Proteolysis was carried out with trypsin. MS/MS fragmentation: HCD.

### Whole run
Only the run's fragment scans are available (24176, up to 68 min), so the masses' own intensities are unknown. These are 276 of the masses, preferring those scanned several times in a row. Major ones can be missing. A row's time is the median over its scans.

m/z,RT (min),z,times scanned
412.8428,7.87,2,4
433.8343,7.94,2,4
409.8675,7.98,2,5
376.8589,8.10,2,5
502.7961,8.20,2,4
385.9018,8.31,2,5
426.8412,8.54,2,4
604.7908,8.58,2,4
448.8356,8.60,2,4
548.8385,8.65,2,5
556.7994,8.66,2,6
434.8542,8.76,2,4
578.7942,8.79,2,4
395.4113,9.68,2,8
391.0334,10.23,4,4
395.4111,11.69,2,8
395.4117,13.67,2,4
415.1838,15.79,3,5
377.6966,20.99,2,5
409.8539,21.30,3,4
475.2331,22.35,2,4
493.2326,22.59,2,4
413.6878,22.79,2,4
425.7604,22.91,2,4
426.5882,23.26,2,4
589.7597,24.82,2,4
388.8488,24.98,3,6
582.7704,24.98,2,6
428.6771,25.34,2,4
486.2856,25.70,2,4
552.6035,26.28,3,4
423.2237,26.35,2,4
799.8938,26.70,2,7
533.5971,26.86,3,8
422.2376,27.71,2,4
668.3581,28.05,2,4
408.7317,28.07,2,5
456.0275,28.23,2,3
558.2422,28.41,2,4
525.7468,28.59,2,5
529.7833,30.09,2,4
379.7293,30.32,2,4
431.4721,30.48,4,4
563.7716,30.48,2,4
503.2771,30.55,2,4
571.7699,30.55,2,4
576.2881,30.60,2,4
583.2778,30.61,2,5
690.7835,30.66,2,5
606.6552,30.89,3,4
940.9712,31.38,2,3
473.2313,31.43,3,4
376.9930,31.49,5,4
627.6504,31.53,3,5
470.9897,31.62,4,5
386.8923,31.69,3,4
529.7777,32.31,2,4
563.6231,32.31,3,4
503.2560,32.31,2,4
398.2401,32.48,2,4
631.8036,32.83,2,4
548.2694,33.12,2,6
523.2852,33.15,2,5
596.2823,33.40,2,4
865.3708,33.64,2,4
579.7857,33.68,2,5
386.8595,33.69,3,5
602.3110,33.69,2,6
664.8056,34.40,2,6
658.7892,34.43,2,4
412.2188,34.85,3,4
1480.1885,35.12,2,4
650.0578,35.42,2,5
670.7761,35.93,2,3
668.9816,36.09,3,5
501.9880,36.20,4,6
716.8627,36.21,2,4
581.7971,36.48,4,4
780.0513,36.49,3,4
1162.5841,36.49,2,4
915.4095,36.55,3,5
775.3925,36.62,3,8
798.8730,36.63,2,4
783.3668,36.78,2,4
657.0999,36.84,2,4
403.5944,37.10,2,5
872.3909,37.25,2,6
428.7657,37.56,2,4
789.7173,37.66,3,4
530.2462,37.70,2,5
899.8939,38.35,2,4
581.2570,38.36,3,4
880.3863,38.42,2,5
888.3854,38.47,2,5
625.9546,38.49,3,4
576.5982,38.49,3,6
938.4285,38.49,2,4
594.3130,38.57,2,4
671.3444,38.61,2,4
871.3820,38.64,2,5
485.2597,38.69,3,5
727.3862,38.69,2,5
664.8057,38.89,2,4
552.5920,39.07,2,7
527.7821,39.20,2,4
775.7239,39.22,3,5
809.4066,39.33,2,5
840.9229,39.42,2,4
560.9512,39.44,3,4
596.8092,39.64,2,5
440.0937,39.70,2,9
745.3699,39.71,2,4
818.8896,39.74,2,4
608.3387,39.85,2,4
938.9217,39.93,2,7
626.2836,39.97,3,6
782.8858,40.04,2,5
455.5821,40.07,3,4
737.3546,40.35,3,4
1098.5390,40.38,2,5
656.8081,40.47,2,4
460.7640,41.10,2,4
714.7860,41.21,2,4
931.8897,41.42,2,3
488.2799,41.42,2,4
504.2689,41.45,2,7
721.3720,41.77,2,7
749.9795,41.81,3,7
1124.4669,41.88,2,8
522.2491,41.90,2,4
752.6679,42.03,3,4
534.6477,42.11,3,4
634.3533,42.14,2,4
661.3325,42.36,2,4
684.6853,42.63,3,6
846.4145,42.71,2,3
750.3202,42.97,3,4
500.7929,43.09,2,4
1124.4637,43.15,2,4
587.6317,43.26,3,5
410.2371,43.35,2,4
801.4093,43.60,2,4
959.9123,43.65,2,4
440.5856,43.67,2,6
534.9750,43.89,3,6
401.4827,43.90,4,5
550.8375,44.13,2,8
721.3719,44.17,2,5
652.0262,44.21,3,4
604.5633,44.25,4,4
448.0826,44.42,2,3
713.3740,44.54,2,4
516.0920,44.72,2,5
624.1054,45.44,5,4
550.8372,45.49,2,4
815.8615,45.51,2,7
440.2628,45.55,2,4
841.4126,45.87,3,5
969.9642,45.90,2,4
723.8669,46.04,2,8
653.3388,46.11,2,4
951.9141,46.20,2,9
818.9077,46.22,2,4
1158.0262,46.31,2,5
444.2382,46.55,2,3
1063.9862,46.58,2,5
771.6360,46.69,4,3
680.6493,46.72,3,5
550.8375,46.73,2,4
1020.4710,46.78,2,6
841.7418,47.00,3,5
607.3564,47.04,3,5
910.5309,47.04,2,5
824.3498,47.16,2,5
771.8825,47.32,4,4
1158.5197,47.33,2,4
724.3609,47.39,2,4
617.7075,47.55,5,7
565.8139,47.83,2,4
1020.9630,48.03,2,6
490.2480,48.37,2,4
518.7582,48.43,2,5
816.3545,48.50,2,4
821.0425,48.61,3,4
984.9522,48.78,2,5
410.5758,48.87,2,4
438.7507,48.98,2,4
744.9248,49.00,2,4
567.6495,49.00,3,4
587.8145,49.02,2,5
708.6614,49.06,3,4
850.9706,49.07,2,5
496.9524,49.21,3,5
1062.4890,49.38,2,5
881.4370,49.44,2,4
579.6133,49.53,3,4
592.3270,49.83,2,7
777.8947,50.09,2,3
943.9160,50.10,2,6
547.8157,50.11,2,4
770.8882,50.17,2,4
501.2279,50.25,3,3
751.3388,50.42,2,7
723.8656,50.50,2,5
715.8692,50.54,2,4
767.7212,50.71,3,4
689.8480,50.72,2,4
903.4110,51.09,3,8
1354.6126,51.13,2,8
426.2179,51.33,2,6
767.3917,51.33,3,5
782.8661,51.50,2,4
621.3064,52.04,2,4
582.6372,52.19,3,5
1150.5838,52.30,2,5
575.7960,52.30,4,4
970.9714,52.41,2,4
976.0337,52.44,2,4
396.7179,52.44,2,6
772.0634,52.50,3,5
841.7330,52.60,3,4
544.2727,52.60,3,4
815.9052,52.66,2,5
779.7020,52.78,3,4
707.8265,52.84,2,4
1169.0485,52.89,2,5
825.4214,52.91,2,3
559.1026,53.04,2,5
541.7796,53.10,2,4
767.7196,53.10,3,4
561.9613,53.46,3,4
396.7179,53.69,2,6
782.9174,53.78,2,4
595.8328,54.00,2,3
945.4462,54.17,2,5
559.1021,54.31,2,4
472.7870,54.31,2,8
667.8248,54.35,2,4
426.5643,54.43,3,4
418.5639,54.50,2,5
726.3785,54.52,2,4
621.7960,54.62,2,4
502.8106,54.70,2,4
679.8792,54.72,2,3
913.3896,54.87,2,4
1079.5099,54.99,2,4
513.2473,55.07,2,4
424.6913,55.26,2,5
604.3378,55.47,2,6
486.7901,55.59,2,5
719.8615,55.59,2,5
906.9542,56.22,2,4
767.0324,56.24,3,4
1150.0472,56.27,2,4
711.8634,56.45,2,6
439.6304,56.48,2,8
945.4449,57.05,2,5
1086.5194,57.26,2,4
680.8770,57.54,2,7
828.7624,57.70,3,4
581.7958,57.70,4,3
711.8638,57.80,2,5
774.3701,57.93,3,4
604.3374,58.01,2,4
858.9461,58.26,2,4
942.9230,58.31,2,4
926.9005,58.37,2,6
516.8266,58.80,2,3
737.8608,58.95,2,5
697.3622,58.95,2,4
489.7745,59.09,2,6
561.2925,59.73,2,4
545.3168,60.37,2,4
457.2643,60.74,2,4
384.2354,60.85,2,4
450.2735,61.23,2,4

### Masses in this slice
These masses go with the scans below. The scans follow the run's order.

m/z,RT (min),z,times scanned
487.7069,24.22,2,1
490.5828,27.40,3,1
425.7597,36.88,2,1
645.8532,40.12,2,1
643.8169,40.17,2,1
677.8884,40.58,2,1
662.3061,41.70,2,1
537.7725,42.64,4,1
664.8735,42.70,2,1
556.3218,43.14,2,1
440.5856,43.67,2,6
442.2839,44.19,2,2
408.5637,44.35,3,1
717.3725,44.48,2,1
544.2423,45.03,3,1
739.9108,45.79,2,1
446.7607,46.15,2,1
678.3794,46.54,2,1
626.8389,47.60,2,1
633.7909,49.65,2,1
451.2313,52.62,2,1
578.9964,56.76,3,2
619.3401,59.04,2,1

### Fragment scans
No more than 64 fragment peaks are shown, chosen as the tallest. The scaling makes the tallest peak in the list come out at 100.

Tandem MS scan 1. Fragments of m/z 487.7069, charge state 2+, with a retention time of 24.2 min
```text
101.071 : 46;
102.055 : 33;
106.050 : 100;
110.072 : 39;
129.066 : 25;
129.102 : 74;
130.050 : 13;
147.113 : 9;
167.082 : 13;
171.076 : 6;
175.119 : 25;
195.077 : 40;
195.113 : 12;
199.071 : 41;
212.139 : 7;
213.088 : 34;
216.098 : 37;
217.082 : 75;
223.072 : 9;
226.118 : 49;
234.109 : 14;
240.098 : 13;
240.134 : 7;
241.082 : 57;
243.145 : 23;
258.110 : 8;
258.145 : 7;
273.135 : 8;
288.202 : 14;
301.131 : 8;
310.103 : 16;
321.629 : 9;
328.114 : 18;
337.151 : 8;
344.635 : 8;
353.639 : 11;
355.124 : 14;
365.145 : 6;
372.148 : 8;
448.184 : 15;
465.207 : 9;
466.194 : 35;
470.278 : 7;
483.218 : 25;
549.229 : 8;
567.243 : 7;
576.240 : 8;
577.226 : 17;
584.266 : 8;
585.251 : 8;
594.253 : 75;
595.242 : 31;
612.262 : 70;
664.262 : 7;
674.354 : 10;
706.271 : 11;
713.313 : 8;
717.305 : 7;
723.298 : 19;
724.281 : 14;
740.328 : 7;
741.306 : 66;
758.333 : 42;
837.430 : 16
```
Assignment: (pyro)-QENKEEQS
How sure: 0.99
Ions assigned:
y1: 106.05
y2-NH3: 217.08
b5-H2O: 594.25
b5: 612.26
b6: 741.31
b2: 241.08
immonium Q: 101.07
y2-H2O: 216.10
b4-NH3: 466.19
a2: 213.09
immonium E: 102.06
b5-NH3: 595.24
b4: 483.22
int NK: 243.15
b6-H2O: 723.30
y2: 234.11
b3: 355.12
b6-NH3: 724.28
int EQ-H2O: 240.10
b4-H2O: 465.21
b2-H2O: 223.07
int EQ: 258.11
a5: 584.27
a6: 713.31
int KE-H2O: 240.13
int KE: 258.15
y6-NH3: 717.31

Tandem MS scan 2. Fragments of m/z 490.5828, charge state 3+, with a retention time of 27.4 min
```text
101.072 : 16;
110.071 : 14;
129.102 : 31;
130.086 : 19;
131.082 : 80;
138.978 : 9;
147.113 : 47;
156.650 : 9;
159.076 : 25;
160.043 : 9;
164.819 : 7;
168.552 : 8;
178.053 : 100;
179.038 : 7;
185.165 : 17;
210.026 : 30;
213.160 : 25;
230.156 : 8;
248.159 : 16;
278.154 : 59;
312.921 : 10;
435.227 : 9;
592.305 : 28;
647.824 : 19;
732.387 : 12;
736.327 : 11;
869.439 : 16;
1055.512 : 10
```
Assignment: SAQSNLHQQDLTK
How sure: 0.99
Ions assigned:
a2: 131.08
y1: 147.11
y1-H2O: 129.10
y10++: 592.31
b2: 159.08
y11-NH3++: 647.82
y1-NH3: 130.09
immonium Q: 101.07
y2: 248.16
y7: 869.44
immonium H: 110.07
y6: 732.39
y7++: 435.23

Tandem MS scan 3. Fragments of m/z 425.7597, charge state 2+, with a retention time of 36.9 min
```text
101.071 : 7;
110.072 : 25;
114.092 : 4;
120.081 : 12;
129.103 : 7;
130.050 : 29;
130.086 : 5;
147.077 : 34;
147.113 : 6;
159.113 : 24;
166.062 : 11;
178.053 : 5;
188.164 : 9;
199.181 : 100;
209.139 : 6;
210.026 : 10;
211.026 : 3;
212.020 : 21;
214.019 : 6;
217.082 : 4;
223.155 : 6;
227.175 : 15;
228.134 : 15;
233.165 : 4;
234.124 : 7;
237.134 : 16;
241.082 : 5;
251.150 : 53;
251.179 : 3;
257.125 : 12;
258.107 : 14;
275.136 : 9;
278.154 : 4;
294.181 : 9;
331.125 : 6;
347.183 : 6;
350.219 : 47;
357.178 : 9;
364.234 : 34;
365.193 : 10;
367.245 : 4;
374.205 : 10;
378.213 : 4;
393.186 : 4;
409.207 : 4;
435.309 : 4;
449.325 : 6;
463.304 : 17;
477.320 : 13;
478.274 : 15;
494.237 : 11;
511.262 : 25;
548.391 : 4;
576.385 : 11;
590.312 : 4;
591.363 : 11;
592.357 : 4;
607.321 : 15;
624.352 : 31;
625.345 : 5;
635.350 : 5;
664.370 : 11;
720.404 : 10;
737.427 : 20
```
Assignment: IIIHVQQ
How sure: 0.99
Ions assigned:
a2: 199.18
int IH: 251.15
int IHV: 350.22
int IIH: 364.23
y1: 147.08
y5: 624.35
y1-NH3: 130.05
y4: 511.26
immonium H: 110.07
y6: 737.43
int IIHV: 463.30
int HV: 237.13
b2: 227.18
int VQ: 228.13
y5-NH3: 607.32
y2-NH3: 258.11
b4: 477.32
y2-H2O: 257.13
b5: 576.39
y4-NH3: 494.24
y6-NH3: 720.40
y3: 374.21
int HVQ: 365.19
y2: 275.14
y3-NH3: 357.18
immonium Q: 101.07
int IH-CO: 223.16
a4: 449.33
int HV-CO: 209.14
a5: 548.39

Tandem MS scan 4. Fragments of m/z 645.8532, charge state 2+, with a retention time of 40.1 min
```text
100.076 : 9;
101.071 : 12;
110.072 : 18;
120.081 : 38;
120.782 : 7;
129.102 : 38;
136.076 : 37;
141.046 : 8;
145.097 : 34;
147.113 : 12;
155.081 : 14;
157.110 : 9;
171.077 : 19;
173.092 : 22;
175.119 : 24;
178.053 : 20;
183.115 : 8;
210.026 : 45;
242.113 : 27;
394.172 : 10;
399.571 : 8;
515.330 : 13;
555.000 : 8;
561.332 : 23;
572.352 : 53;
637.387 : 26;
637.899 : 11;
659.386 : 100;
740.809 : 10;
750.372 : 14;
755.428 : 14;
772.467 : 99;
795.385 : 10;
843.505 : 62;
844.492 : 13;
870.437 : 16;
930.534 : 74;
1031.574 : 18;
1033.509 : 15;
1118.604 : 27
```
Assignment: ATSTSALSGAGVLR
How sure: 0.99
Ions assigned:
y7: 659.39
y8: 772.47
y10: 930.53
y9: 843.51
y6: 572.35
a2: 145.10
b3-H2O: 242.11
y12: 1118.60
y1: 175.12
b2: 173.09
y11: 1031.57
b2-H2O: 155.08
y5: 515.33
y1-H2O: 157.11

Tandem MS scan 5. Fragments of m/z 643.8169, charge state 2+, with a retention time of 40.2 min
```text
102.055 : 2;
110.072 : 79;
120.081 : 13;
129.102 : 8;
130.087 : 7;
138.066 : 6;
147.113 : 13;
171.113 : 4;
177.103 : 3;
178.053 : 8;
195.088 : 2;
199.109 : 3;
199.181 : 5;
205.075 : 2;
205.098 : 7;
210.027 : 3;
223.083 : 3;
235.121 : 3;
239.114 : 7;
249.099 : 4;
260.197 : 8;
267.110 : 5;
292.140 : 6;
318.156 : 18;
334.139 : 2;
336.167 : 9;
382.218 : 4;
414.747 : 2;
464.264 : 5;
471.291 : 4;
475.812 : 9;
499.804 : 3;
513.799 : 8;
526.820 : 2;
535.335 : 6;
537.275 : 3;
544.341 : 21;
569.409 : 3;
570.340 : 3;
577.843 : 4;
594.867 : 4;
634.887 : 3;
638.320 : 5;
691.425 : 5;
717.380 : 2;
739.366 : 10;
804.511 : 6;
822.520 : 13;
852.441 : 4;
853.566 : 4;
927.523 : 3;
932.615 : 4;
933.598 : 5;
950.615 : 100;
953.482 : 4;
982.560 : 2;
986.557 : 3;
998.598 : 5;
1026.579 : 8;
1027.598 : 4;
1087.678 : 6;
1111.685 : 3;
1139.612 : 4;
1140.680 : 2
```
Assignment: FGETLTTGTTMK
How sure: 0.90
Ions assigned:
y1: 147.11
immonium F: 120.08
y7: 739.37
y1-H2O: 129.10
b2: 205.10
y1-NH3: 130.09
y6: 638.32
y8: 852.44
y9: 953.48
y5: 537.28
a2: 177.10
immonium E: 102.06
b3: 334.14

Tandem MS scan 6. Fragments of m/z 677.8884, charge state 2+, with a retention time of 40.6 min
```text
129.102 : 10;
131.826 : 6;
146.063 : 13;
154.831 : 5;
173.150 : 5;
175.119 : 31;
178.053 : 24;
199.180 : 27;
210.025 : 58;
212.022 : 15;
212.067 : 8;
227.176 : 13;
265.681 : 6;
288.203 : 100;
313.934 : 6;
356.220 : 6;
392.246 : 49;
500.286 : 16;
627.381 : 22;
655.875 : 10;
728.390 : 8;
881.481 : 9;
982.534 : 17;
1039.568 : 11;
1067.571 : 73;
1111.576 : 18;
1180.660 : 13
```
Assignment: LLETDRPLEIR
How sure: 0.99
Ions assigned:
y2: 288.20
b9: 1067.57
y6++: 392.25
y1: 175.12
a2: 199.18
y5: 627.38
y9-NH3: 1111.58
y8-NH3: 982.53
y8++: 500.29
b10: 1180.66
b2: 227.18
y7-NH3: 881.48
b6: 728.39
b3: 356.22

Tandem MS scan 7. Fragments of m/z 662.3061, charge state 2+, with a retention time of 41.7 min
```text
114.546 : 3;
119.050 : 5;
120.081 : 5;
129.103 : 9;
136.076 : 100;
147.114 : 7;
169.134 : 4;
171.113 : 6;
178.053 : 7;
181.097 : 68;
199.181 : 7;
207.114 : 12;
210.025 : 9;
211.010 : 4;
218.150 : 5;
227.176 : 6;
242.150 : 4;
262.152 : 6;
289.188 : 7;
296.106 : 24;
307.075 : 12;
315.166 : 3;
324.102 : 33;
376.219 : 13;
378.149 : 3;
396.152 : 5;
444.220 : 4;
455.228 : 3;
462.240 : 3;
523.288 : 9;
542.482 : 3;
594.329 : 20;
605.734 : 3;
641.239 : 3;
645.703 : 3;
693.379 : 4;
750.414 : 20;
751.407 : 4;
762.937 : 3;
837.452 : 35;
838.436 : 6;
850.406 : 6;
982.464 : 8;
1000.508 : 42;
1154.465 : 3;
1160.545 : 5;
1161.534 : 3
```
Assignment: YC(cam)YSGVAFSAAK
How sure: 0.99
Ions assigned:
immonium Y: 136.08
y10: 1000.51
y9: 837.45
b2: 324.10
a2: 296.11
y8: 750.41
y6: 594.33
y4: 376.22
y1-H2O: 129.10
y5: 523.29
y1: 147.11
y3: 289.19
int VA: 171.11
y2: 218.15
immonium F: 120.08
y11: 1160.55
int SGVA: 315.17

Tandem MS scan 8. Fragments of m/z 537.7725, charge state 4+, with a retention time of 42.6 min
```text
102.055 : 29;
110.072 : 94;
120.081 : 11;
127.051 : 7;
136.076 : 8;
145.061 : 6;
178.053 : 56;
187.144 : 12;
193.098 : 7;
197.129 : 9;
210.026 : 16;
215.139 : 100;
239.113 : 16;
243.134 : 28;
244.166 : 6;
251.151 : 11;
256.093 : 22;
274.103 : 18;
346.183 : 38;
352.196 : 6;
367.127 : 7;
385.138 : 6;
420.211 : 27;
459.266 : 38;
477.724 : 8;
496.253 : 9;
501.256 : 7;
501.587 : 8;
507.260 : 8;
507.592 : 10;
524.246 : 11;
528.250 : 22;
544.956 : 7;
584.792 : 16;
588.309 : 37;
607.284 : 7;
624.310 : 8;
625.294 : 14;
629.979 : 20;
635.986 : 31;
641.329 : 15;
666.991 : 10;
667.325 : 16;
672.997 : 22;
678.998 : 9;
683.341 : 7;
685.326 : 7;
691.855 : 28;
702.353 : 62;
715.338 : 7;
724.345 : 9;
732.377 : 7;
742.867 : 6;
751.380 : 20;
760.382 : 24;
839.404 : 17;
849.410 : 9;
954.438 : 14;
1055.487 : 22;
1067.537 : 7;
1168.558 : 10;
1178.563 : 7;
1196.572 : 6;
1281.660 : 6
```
Assignment: LEGSELHTLITDHNELGGGR
How sure: 0.99
Ions assigned:
a2: 215.14
immonium H: 110.07
y7: 702.35
y4: 346.18
y5: 459.27
y6: 588.31
y18+++: 635.99
immonium E: 102.06
b2: 243.13
y13++: 691.86
y8++: 420.21
y14++: 760.38
int EGS-H2O: 256.09
y10: 1055.49
y10++: 528.25
y14-H2O++: 751.38
int EGS: 274.10
y8: 839.40
y11++: 584.79
int HT: 239.11
y12++: 641.33
y9: 954.44
int LH: 251.15
y14+++ M+1: 507.59
y11: 1168.56
y19+++: 679.00
b8-H2O: 849.41
y9++: 477.72
y14+++: 507.26
y7-NH3: 685.33
y13-NH3++: 683.34
y15+++: 544.96
int GS-H2O: 127.05
int LHT: 352.20
int GS: 145.06
y12: 1281.66

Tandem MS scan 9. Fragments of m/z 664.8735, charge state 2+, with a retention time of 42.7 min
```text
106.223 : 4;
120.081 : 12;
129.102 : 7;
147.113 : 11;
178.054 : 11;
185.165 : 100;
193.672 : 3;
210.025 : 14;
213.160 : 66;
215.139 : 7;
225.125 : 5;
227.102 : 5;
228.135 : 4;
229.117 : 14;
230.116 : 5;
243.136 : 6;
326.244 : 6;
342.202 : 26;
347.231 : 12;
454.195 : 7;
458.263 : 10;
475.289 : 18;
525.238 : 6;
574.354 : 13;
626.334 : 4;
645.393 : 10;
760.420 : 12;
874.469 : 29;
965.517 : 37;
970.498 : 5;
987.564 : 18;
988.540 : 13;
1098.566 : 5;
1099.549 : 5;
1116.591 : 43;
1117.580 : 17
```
Assignment: IVELNDAVQTVK
How sure: 0.99
Ions assigned:
a2: 185.17
b2: 213.16
y10: 1116.59
y8: 874.47
b3: 342.20
y4: 475.29
int VE: 229.12
y5: 574.35
y7: 760.42
y3: 347.23
y1: 147.11
y6: 645.39
y4-NH3: 458.26
y1-H2O: 129.10
int EL-CO: 215.14
int EL: 243.14
int EL-H2O: 225.13
y10-H2O: 1098.57
int LN: 228.14

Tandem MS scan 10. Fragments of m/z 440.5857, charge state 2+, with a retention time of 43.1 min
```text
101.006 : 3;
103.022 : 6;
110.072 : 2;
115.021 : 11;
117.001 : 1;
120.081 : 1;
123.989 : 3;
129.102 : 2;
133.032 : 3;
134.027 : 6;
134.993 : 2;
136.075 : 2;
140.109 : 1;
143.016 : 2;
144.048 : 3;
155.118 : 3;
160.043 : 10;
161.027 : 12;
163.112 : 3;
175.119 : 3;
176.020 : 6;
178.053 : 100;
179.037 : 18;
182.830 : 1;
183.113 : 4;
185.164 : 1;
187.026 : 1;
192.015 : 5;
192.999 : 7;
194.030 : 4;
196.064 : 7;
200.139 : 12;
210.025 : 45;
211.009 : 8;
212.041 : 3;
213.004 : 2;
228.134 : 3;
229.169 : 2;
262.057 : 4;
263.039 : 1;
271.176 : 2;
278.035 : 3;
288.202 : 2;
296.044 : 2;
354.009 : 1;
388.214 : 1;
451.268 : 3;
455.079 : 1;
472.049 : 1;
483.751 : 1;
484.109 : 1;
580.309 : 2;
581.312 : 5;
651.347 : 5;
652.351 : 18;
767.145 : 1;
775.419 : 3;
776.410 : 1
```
Assignment: no peptide assigned

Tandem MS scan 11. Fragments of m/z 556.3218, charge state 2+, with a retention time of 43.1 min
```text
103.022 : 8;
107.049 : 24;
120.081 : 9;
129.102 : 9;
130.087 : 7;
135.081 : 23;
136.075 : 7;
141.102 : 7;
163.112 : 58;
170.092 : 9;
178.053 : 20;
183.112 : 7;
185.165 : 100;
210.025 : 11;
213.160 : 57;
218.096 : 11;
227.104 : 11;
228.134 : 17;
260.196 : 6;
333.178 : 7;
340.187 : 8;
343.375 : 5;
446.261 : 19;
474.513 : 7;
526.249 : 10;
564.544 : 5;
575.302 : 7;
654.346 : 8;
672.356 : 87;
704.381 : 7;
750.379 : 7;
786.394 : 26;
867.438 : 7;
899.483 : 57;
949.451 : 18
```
Assignment: LVLNPELGEK
How sure: 0.99
Ions assigned:
a2: 185.17
y6: 672.36
y8: 899.48
b2: 213.16
y7: 786.39
y4: 446.26
int LN: 228.13
int PE: 227.10
int PELGE: 526.25
y1-H2O: 129.10
y6-H2O: 654.35
int PEL: 340.19
y3: 333.18
y1-NH3: 130.09
y5: 575.30

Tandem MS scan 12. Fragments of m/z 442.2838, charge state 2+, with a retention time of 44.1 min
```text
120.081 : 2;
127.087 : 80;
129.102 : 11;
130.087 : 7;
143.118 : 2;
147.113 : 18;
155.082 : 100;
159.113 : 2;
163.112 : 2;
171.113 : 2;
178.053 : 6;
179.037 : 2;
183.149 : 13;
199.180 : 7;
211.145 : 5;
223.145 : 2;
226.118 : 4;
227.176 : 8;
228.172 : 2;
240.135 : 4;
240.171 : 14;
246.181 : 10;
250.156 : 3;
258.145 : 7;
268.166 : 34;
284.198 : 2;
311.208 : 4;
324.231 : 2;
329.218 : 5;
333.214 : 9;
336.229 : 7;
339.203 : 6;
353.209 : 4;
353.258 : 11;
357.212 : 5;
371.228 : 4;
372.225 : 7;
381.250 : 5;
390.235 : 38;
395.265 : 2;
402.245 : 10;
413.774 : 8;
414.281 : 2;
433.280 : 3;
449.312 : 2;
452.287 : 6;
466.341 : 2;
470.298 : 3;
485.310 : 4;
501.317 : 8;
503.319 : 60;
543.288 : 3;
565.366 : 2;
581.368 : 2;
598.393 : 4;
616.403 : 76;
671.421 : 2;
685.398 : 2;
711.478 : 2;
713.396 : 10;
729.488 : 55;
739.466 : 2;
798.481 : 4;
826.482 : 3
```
Assignment: GPLLLGSVK
How sure: 0.99
Ions assigned:
b2: 155.08
a2: 127.09
y6: 616.40
y5: 503.32
y7: 729.49
y4: 390.24
b3: 268.17
y1: 147.11
a3: 240.17
int PL-CO: 183.15
a4: 353.26
y1-H2O: 129.10
y2: 246.18
y3: 333.21
y8++: 413.77
int LL: 227.18
y4-H2O: 372.23
int LL-CO: 199.18
y1-NH3: 130.09
int LGS: 258.15
b4: 381.25
int PL: 211.15
int LGSV: 357.21
int LLGS: 371.23
int LGS-H2O: 240.14
y5-H2O: 485.31
y6-H2O: 598.39
b3-H2O: 250.16
prec-H2O++: 433.28
y7-H2O: 711.48
int LLG: 284.20
int PLL: 324.23
y2-H2O: 228.17
int LG: 171.11
int LG-CO: 143.12
int PLLLGS: 581.37

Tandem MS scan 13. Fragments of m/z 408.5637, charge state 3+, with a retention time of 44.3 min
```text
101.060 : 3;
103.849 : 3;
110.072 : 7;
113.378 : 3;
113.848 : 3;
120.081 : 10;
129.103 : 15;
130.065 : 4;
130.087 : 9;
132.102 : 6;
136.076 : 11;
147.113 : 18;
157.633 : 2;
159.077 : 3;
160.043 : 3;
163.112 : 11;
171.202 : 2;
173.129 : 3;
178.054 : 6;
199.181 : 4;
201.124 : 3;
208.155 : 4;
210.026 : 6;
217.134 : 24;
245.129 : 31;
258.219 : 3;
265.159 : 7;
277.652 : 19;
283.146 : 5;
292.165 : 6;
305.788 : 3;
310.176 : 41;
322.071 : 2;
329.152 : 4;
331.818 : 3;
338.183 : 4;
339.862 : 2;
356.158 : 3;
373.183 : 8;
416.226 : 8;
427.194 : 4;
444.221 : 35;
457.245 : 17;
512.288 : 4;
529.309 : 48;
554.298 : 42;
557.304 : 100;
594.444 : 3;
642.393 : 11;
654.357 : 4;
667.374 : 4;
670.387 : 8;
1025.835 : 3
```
Assignment: TRDALLPFYK
How sure: 0.99
Ions assigned:
b5: 557.30
a5: 529.31
y4: 554.30
y2: 310.18
b4: 444.22
int PF: 245.13
int PF-CO: 217.13
y4++: 277.65
y1: 147.11
y3: 457.25
y1-H2O: 129.10
a6: 642.39
immonium Y: 136.08
immonium F: 120.08
y1-NH3: 130.09
b3: 373.18
b6: 670.39
a4: 416.23
y2-H2O: 292.17
b4-NH3: 427.19
b3-NH3: 356.16

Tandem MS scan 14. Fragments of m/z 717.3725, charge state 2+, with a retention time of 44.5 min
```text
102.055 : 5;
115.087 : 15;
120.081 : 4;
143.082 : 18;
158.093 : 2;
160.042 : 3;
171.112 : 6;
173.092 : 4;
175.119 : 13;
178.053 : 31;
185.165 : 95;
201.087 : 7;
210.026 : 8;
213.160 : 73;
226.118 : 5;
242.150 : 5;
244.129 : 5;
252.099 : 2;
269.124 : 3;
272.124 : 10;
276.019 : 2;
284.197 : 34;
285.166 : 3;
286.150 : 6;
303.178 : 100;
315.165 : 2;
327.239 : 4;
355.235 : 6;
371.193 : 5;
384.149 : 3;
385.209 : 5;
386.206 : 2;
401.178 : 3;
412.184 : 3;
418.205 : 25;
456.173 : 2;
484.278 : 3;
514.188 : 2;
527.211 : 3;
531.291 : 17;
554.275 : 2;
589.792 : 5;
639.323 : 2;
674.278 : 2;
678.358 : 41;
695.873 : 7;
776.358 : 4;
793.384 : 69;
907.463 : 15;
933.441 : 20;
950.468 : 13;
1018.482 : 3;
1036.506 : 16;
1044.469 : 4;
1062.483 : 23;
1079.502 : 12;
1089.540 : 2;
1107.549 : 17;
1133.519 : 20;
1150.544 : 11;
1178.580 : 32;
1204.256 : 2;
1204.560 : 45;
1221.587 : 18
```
Assignment: LVAAER(cit)DFIDQR
How sure: 0.90
Ions assigned:
y2: 303.18
a2: 185.17
b2: 213.16
y6: 793.38
y10-NH3: 1204.56
y5: 678.36
b3: 284.20
y3: 418.21
y8-NH3: 1062.48
y7-NH3: 933.44
y9-NH3: 1133.52
y10: 1221.59
int AA: 143.08
y4: 531.29
int AA-CO: 115.09
y7: 950.47
y1: 175.12
y9: 1150.54
int AAE: 272.12
int AE: 201.09
int VA: 171.11
b4: 355.24
y2-NH3: 286.15
int VAAE: 371.19
immonium E: 102.06
int VAA: 242.15
immonium F: 120.08
int AE-CO: 173.09
a4: 327.24
y6-NH3: 776.36
y3-NH3: 401.18
b5: 484.28
y2-H2O: 285.17
y1-NH3: 158.09

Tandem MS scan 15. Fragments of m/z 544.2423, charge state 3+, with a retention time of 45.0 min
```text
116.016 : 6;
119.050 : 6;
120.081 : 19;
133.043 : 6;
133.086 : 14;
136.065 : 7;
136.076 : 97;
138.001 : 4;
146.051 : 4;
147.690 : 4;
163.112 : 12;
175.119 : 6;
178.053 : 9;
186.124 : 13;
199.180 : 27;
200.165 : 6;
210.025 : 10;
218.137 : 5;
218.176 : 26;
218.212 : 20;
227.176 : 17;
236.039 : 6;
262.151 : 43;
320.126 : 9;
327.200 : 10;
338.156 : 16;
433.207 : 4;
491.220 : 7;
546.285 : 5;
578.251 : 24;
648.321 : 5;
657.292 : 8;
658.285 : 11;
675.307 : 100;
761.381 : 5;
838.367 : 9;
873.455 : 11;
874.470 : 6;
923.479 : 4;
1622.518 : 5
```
Assignment: ILFGDSC(cam)YPSNDSR
How sure: 0.99
Ions assigned:
y6: 675.31
immonium Y: 136.08
y2: 262.15
a2: 199.18
y5: 578.25
immonium F: 120.08
b2: 227.18
y6++: 338.16
y6-NH3: 658.29
y7: 838.37
int FGD: 320.13
y6-H2O: 657.29
y4: 491.22
y1: 175.12
immonium C(cam): 133.04
b5: 546.29
int LFGD: 433.21

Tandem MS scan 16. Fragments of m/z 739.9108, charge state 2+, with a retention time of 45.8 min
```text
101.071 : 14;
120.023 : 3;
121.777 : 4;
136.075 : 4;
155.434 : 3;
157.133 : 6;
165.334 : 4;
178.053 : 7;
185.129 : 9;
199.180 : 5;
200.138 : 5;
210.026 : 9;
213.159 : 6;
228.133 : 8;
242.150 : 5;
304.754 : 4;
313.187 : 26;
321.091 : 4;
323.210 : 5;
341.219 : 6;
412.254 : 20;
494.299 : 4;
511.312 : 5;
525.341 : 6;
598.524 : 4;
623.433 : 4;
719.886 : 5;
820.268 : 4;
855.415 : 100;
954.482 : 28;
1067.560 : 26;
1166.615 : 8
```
Assignment: ALQVLVPSC(cam)PAAPR
How sure: 0.90
Ions assigned:
y8: 855.42
y9: 954.48
b3: 313.19
y10: 1067.56
b4: 412.25
immonium Q: 101.07
b2: 185.13
int QV: 228.13
b5: 525.34
a2: 157.13
int LQV: 341.22
int VL: 213.16
int LQ: 242.15
int QV-CO: 200.14

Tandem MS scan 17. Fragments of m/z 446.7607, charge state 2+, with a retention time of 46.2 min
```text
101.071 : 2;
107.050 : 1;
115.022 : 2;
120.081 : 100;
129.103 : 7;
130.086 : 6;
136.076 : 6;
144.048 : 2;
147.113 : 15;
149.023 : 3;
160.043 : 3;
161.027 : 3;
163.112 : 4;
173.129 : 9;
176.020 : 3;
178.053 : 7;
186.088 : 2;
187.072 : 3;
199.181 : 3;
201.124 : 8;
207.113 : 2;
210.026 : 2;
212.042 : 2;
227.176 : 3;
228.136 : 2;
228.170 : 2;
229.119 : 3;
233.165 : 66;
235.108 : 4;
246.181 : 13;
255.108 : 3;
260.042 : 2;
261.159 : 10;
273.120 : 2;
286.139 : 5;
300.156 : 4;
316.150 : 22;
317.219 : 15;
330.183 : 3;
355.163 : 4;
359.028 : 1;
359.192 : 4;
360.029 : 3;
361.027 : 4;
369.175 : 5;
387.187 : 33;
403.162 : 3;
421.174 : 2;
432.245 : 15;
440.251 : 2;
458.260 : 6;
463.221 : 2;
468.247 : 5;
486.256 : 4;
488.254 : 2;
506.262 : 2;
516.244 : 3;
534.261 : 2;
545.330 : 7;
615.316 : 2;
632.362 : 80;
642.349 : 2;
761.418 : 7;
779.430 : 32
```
Assignment: LFSIDAVK
How sure: 0.99
Ions assigned:
immonium F: 120.08
y6: 632.36
a2: 233.17
int SIDA: 387.19
y7: 779.43
int SID: 316.15
y4: 432.25
y3: 317.22
y1: 147.11
y2: 246.18
b2: 261.16
int SI-CO: 173.13
int SI: 201.12
y7-H2O: 761.42
y5: 545.33
y1-H2O: 129.10
y1-NH3: 130.09
int DAV: 286.14
int IDA: 300.16
int FS: 235.11
int ID: 229.12
b3-H2O: 330.18
int DA: 187.07
int FS-CO: 207.11
y2-H2O: 228.17
int FSID: 463.22

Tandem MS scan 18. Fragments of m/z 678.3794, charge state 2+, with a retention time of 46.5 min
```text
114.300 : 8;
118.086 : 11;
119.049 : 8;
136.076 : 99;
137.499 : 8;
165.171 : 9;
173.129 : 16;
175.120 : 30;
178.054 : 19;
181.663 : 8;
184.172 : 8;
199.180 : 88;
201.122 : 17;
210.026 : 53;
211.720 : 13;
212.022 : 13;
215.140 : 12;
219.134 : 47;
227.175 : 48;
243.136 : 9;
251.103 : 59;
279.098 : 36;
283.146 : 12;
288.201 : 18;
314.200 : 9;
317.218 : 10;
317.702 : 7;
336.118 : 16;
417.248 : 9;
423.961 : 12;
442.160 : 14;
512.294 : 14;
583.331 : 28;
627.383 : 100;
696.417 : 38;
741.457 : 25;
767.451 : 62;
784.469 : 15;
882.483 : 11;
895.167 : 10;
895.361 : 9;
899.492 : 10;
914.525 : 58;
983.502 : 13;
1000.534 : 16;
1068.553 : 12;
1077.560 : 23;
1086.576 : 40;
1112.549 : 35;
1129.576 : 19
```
Against scan 6, the neutral mass is about 0.98 Da heavier. Recurring here: that scan's b2, y1, y2 and y5. Moved by the same mass: that scan's b9 to 1068.55.
Assignment: LLETDR(cit)PLEIR
How sure: 0.90
Ions assigned:
y5: 627.38
a2: 199.18
y6-NH3: 767.45
b2: 227.18
y9-NH3: 1112.55
y1: 175.12
y9: 1129.58
y2: 288.20
y8: 1000.53
y6: 784.47
y8-NH3: 983.50
b9: 1068.55
y7-NH3: 882.48
y7: 899.49
y3: 417.25
y5++: 314.20

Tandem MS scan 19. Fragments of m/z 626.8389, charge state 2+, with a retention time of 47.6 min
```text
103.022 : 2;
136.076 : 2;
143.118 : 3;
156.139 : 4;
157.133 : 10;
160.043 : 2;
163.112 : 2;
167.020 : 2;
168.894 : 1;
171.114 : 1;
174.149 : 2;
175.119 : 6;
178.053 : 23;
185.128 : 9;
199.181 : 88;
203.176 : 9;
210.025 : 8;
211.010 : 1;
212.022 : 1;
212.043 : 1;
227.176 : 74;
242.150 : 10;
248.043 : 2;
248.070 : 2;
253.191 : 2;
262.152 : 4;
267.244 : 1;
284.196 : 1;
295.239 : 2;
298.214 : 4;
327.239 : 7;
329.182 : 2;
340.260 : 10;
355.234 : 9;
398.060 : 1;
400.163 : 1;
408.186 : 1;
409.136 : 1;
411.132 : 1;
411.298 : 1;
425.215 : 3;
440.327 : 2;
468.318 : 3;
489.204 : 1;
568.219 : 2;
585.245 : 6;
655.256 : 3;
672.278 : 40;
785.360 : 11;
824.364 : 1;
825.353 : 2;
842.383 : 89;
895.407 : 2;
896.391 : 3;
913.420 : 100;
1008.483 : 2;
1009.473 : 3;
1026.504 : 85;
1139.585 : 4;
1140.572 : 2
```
Assignment: LIIAGISC(cam)YSR
How sure: 0.99
Ions assigned:
y8: 913.42
y7: 842.38
a2: 199.18
y9: 1026.50
b2: 227.18
y5: 672.28
y6: 785.36
int IAG: 242.15
b3: 340.26
int IA-CO: 157.13
int IA: 185.13
int IIAG: 355.23
y1: 175.12
y4: 585.25
int IIA: 298.21
y2: 262.15
y10: 1139.59
int GI-CO: 143.12
y3: 425.22
y5-NH3: 655.26
b5: 468.32
y9-NH3: 1009.47
y8-NH3: 896.39
y7-NH3: 825.35
y8-H2O: 895.41
y4-NH3: 568.22
a5: 440.33
int SC(cam): 248.07
int AGIS: 329.18
immonium Y: 136.08
b4: 411.30
y3-NH3: 408.19
int SC(cam)Y: 411.13
int GI: 171.11

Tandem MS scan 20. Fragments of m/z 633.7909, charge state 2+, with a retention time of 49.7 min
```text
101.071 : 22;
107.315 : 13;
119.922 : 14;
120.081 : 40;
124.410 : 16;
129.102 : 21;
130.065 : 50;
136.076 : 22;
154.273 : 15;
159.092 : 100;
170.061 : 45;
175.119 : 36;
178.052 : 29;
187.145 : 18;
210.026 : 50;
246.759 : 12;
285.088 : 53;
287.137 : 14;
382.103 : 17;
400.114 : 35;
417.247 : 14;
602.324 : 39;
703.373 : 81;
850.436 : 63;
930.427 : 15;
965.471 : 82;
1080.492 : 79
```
Assignment: WDDFTNALER
How sure: 0.99
Ions assigned:
immonium W: 159.09
y8: 965.47
y6: 703.37
y9: 1080.49
y7: 850.44
immonium F: 120.08
y5: 602.32
y1: 175.12
y3: 417.25
y2-NH3: 287.14

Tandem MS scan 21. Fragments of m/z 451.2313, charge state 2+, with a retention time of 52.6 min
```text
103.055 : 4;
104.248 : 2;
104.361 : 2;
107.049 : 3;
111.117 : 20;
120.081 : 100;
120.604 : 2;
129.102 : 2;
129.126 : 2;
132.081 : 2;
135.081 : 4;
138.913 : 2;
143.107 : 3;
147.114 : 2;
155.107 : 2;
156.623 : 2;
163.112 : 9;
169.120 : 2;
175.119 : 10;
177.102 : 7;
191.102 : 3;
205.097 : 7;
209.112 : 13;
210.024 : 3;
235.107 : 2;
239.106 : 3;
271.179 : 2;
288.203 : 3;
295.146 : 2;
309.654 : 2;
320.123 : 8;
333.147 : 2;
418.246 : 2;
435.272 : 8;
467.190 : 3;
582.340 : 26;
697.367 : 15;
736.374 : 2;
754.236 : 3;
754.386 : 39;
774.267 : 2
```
Assignment: FGDFFIR
How sure: 0.99
Ions assigned:
immonium F: 120.08
y6: 754.39
y4: 582.34
y5: 697.37
y1: 175.12
b3: 320.12
y3: 435.27
b2: 205.10
a2: 177.10
y2: 288.20
b4: 467.19
y2-NH3: 271.18
y6-H2O: 736.37
y3-NH3: 418.25
int FF: 295.15

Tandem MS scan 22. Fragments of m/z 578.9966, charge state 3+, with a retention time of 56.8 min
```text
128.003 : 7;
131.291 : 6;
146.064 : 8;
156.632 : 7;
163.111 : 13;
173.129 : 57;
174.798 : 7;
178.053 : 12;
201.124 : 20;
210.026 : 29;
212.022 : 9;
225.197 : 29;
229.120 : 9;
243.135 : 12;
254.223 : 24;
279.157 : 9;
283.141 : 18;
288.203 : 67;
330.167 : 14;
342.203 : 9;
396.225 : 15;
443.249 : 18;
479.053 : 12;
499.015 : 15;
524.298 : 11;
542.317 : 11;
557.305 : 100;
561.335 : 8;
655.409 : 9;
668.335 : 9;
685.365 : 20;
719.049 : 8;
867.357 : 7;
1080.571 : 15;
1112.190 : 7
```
Assignment: TVELVLPANLQPGDLR
How sure: 0.99
Ions assigned:
y5: 557.31
y2: 288.20
a2: 173.13
y6: 685.37
b2: 201.12
b4: 443.25
int PAN: 283.14
int LPAN: 396.23
y10: 1080.57
b3: 330.17
int EL: 243.14
b5: 542.32
y5++: 279.16
int VE: 229.12
b6: 655.41
y6-NH3: 668.34
int VEL: 342.20

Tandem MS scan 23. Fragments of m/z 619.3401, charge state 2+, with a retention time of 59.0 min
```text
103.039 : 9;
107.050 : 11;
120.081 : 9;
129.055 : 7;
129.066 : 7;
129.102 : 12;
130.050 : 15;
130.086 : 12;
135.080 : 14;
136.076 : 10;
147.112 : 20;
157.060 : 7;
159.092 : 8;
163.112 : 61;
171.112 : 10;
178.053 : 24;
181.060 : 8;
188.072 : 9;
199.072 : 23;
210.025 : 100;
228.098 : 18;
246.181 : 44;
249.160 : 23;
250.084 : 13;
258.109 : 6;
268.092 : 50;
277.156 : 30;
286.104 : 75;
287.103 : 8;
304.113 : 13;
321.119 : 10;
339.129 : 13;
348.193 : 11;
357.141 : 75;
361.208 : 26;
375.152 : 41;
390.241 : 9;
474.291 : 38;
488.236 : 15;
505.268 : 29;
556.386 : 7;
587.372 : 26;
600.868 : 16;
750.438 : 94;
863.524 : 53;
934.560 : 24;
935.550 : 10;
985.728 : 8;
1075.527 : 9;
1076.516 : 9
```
Assignment: (ac)-SSSAIYILDVK
How sure: 0.99
Ions assigned:
y6: 750.44
b4-H2O: 357.14
b3-H2O: 286.10
y7: 863.52
y2: 246.18
b4: 375.15
y4: 474.29
int IY: 277.16
int YILD: 505.27
y3: 361.21
y5: 587.37
y8: 934.56
b2-H2O: 199.07
int IY-CO: 249.16
y1: 147.11
b5: 488.24
b1: 130.05
b3: 304.11
y1-H2O: 129.10
y1-NH3: 130.09
int AIY: 348.19
immonium Y: 136.08
int IYI: 390.24

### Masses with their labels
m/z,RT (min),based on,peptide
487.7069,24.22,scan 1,(pyro)-QENKEEQS
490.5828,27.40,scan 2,SAQSNLHQQDLTK
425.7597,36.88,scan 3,IIIHVQQ
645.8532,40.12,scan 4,ATSTSALSGAGVLR
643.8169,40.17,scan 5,FGETLTTGTTMK
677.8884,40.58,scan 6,LLETDRPLEIR
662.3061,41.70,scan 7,YC(cam)YSGVAFSAAK
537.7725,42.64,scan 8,LEGSELHTLITDHNELGGGR
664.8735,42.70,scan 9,IVELNDAVQTVK
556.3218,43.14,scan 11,LVLNPELGEK
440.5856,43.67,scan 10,not assigned
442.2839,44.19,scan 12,GPLLLGSVK
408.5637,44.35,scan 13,TRDALLPFYK
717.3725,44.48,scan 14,LVAAER(cit)DFIDQR
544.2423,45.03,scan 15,ILFGDSC(cam)YPSNDSR
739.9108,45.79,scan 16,ALQVLVPSC(cam)PAAPR
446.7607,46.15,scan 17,LFSIDAVK
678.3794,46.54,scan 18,LLETDR(cit)PLEIR
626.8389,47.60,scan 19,LIIAGISC(cam)YSR
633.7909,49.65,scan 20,WDDFTNALER
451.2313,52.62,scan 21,FGDFFIR
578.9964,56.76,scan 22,TVELVLPANLQPGDLR
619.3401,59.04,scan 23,(ac)-SSSAIYILDVK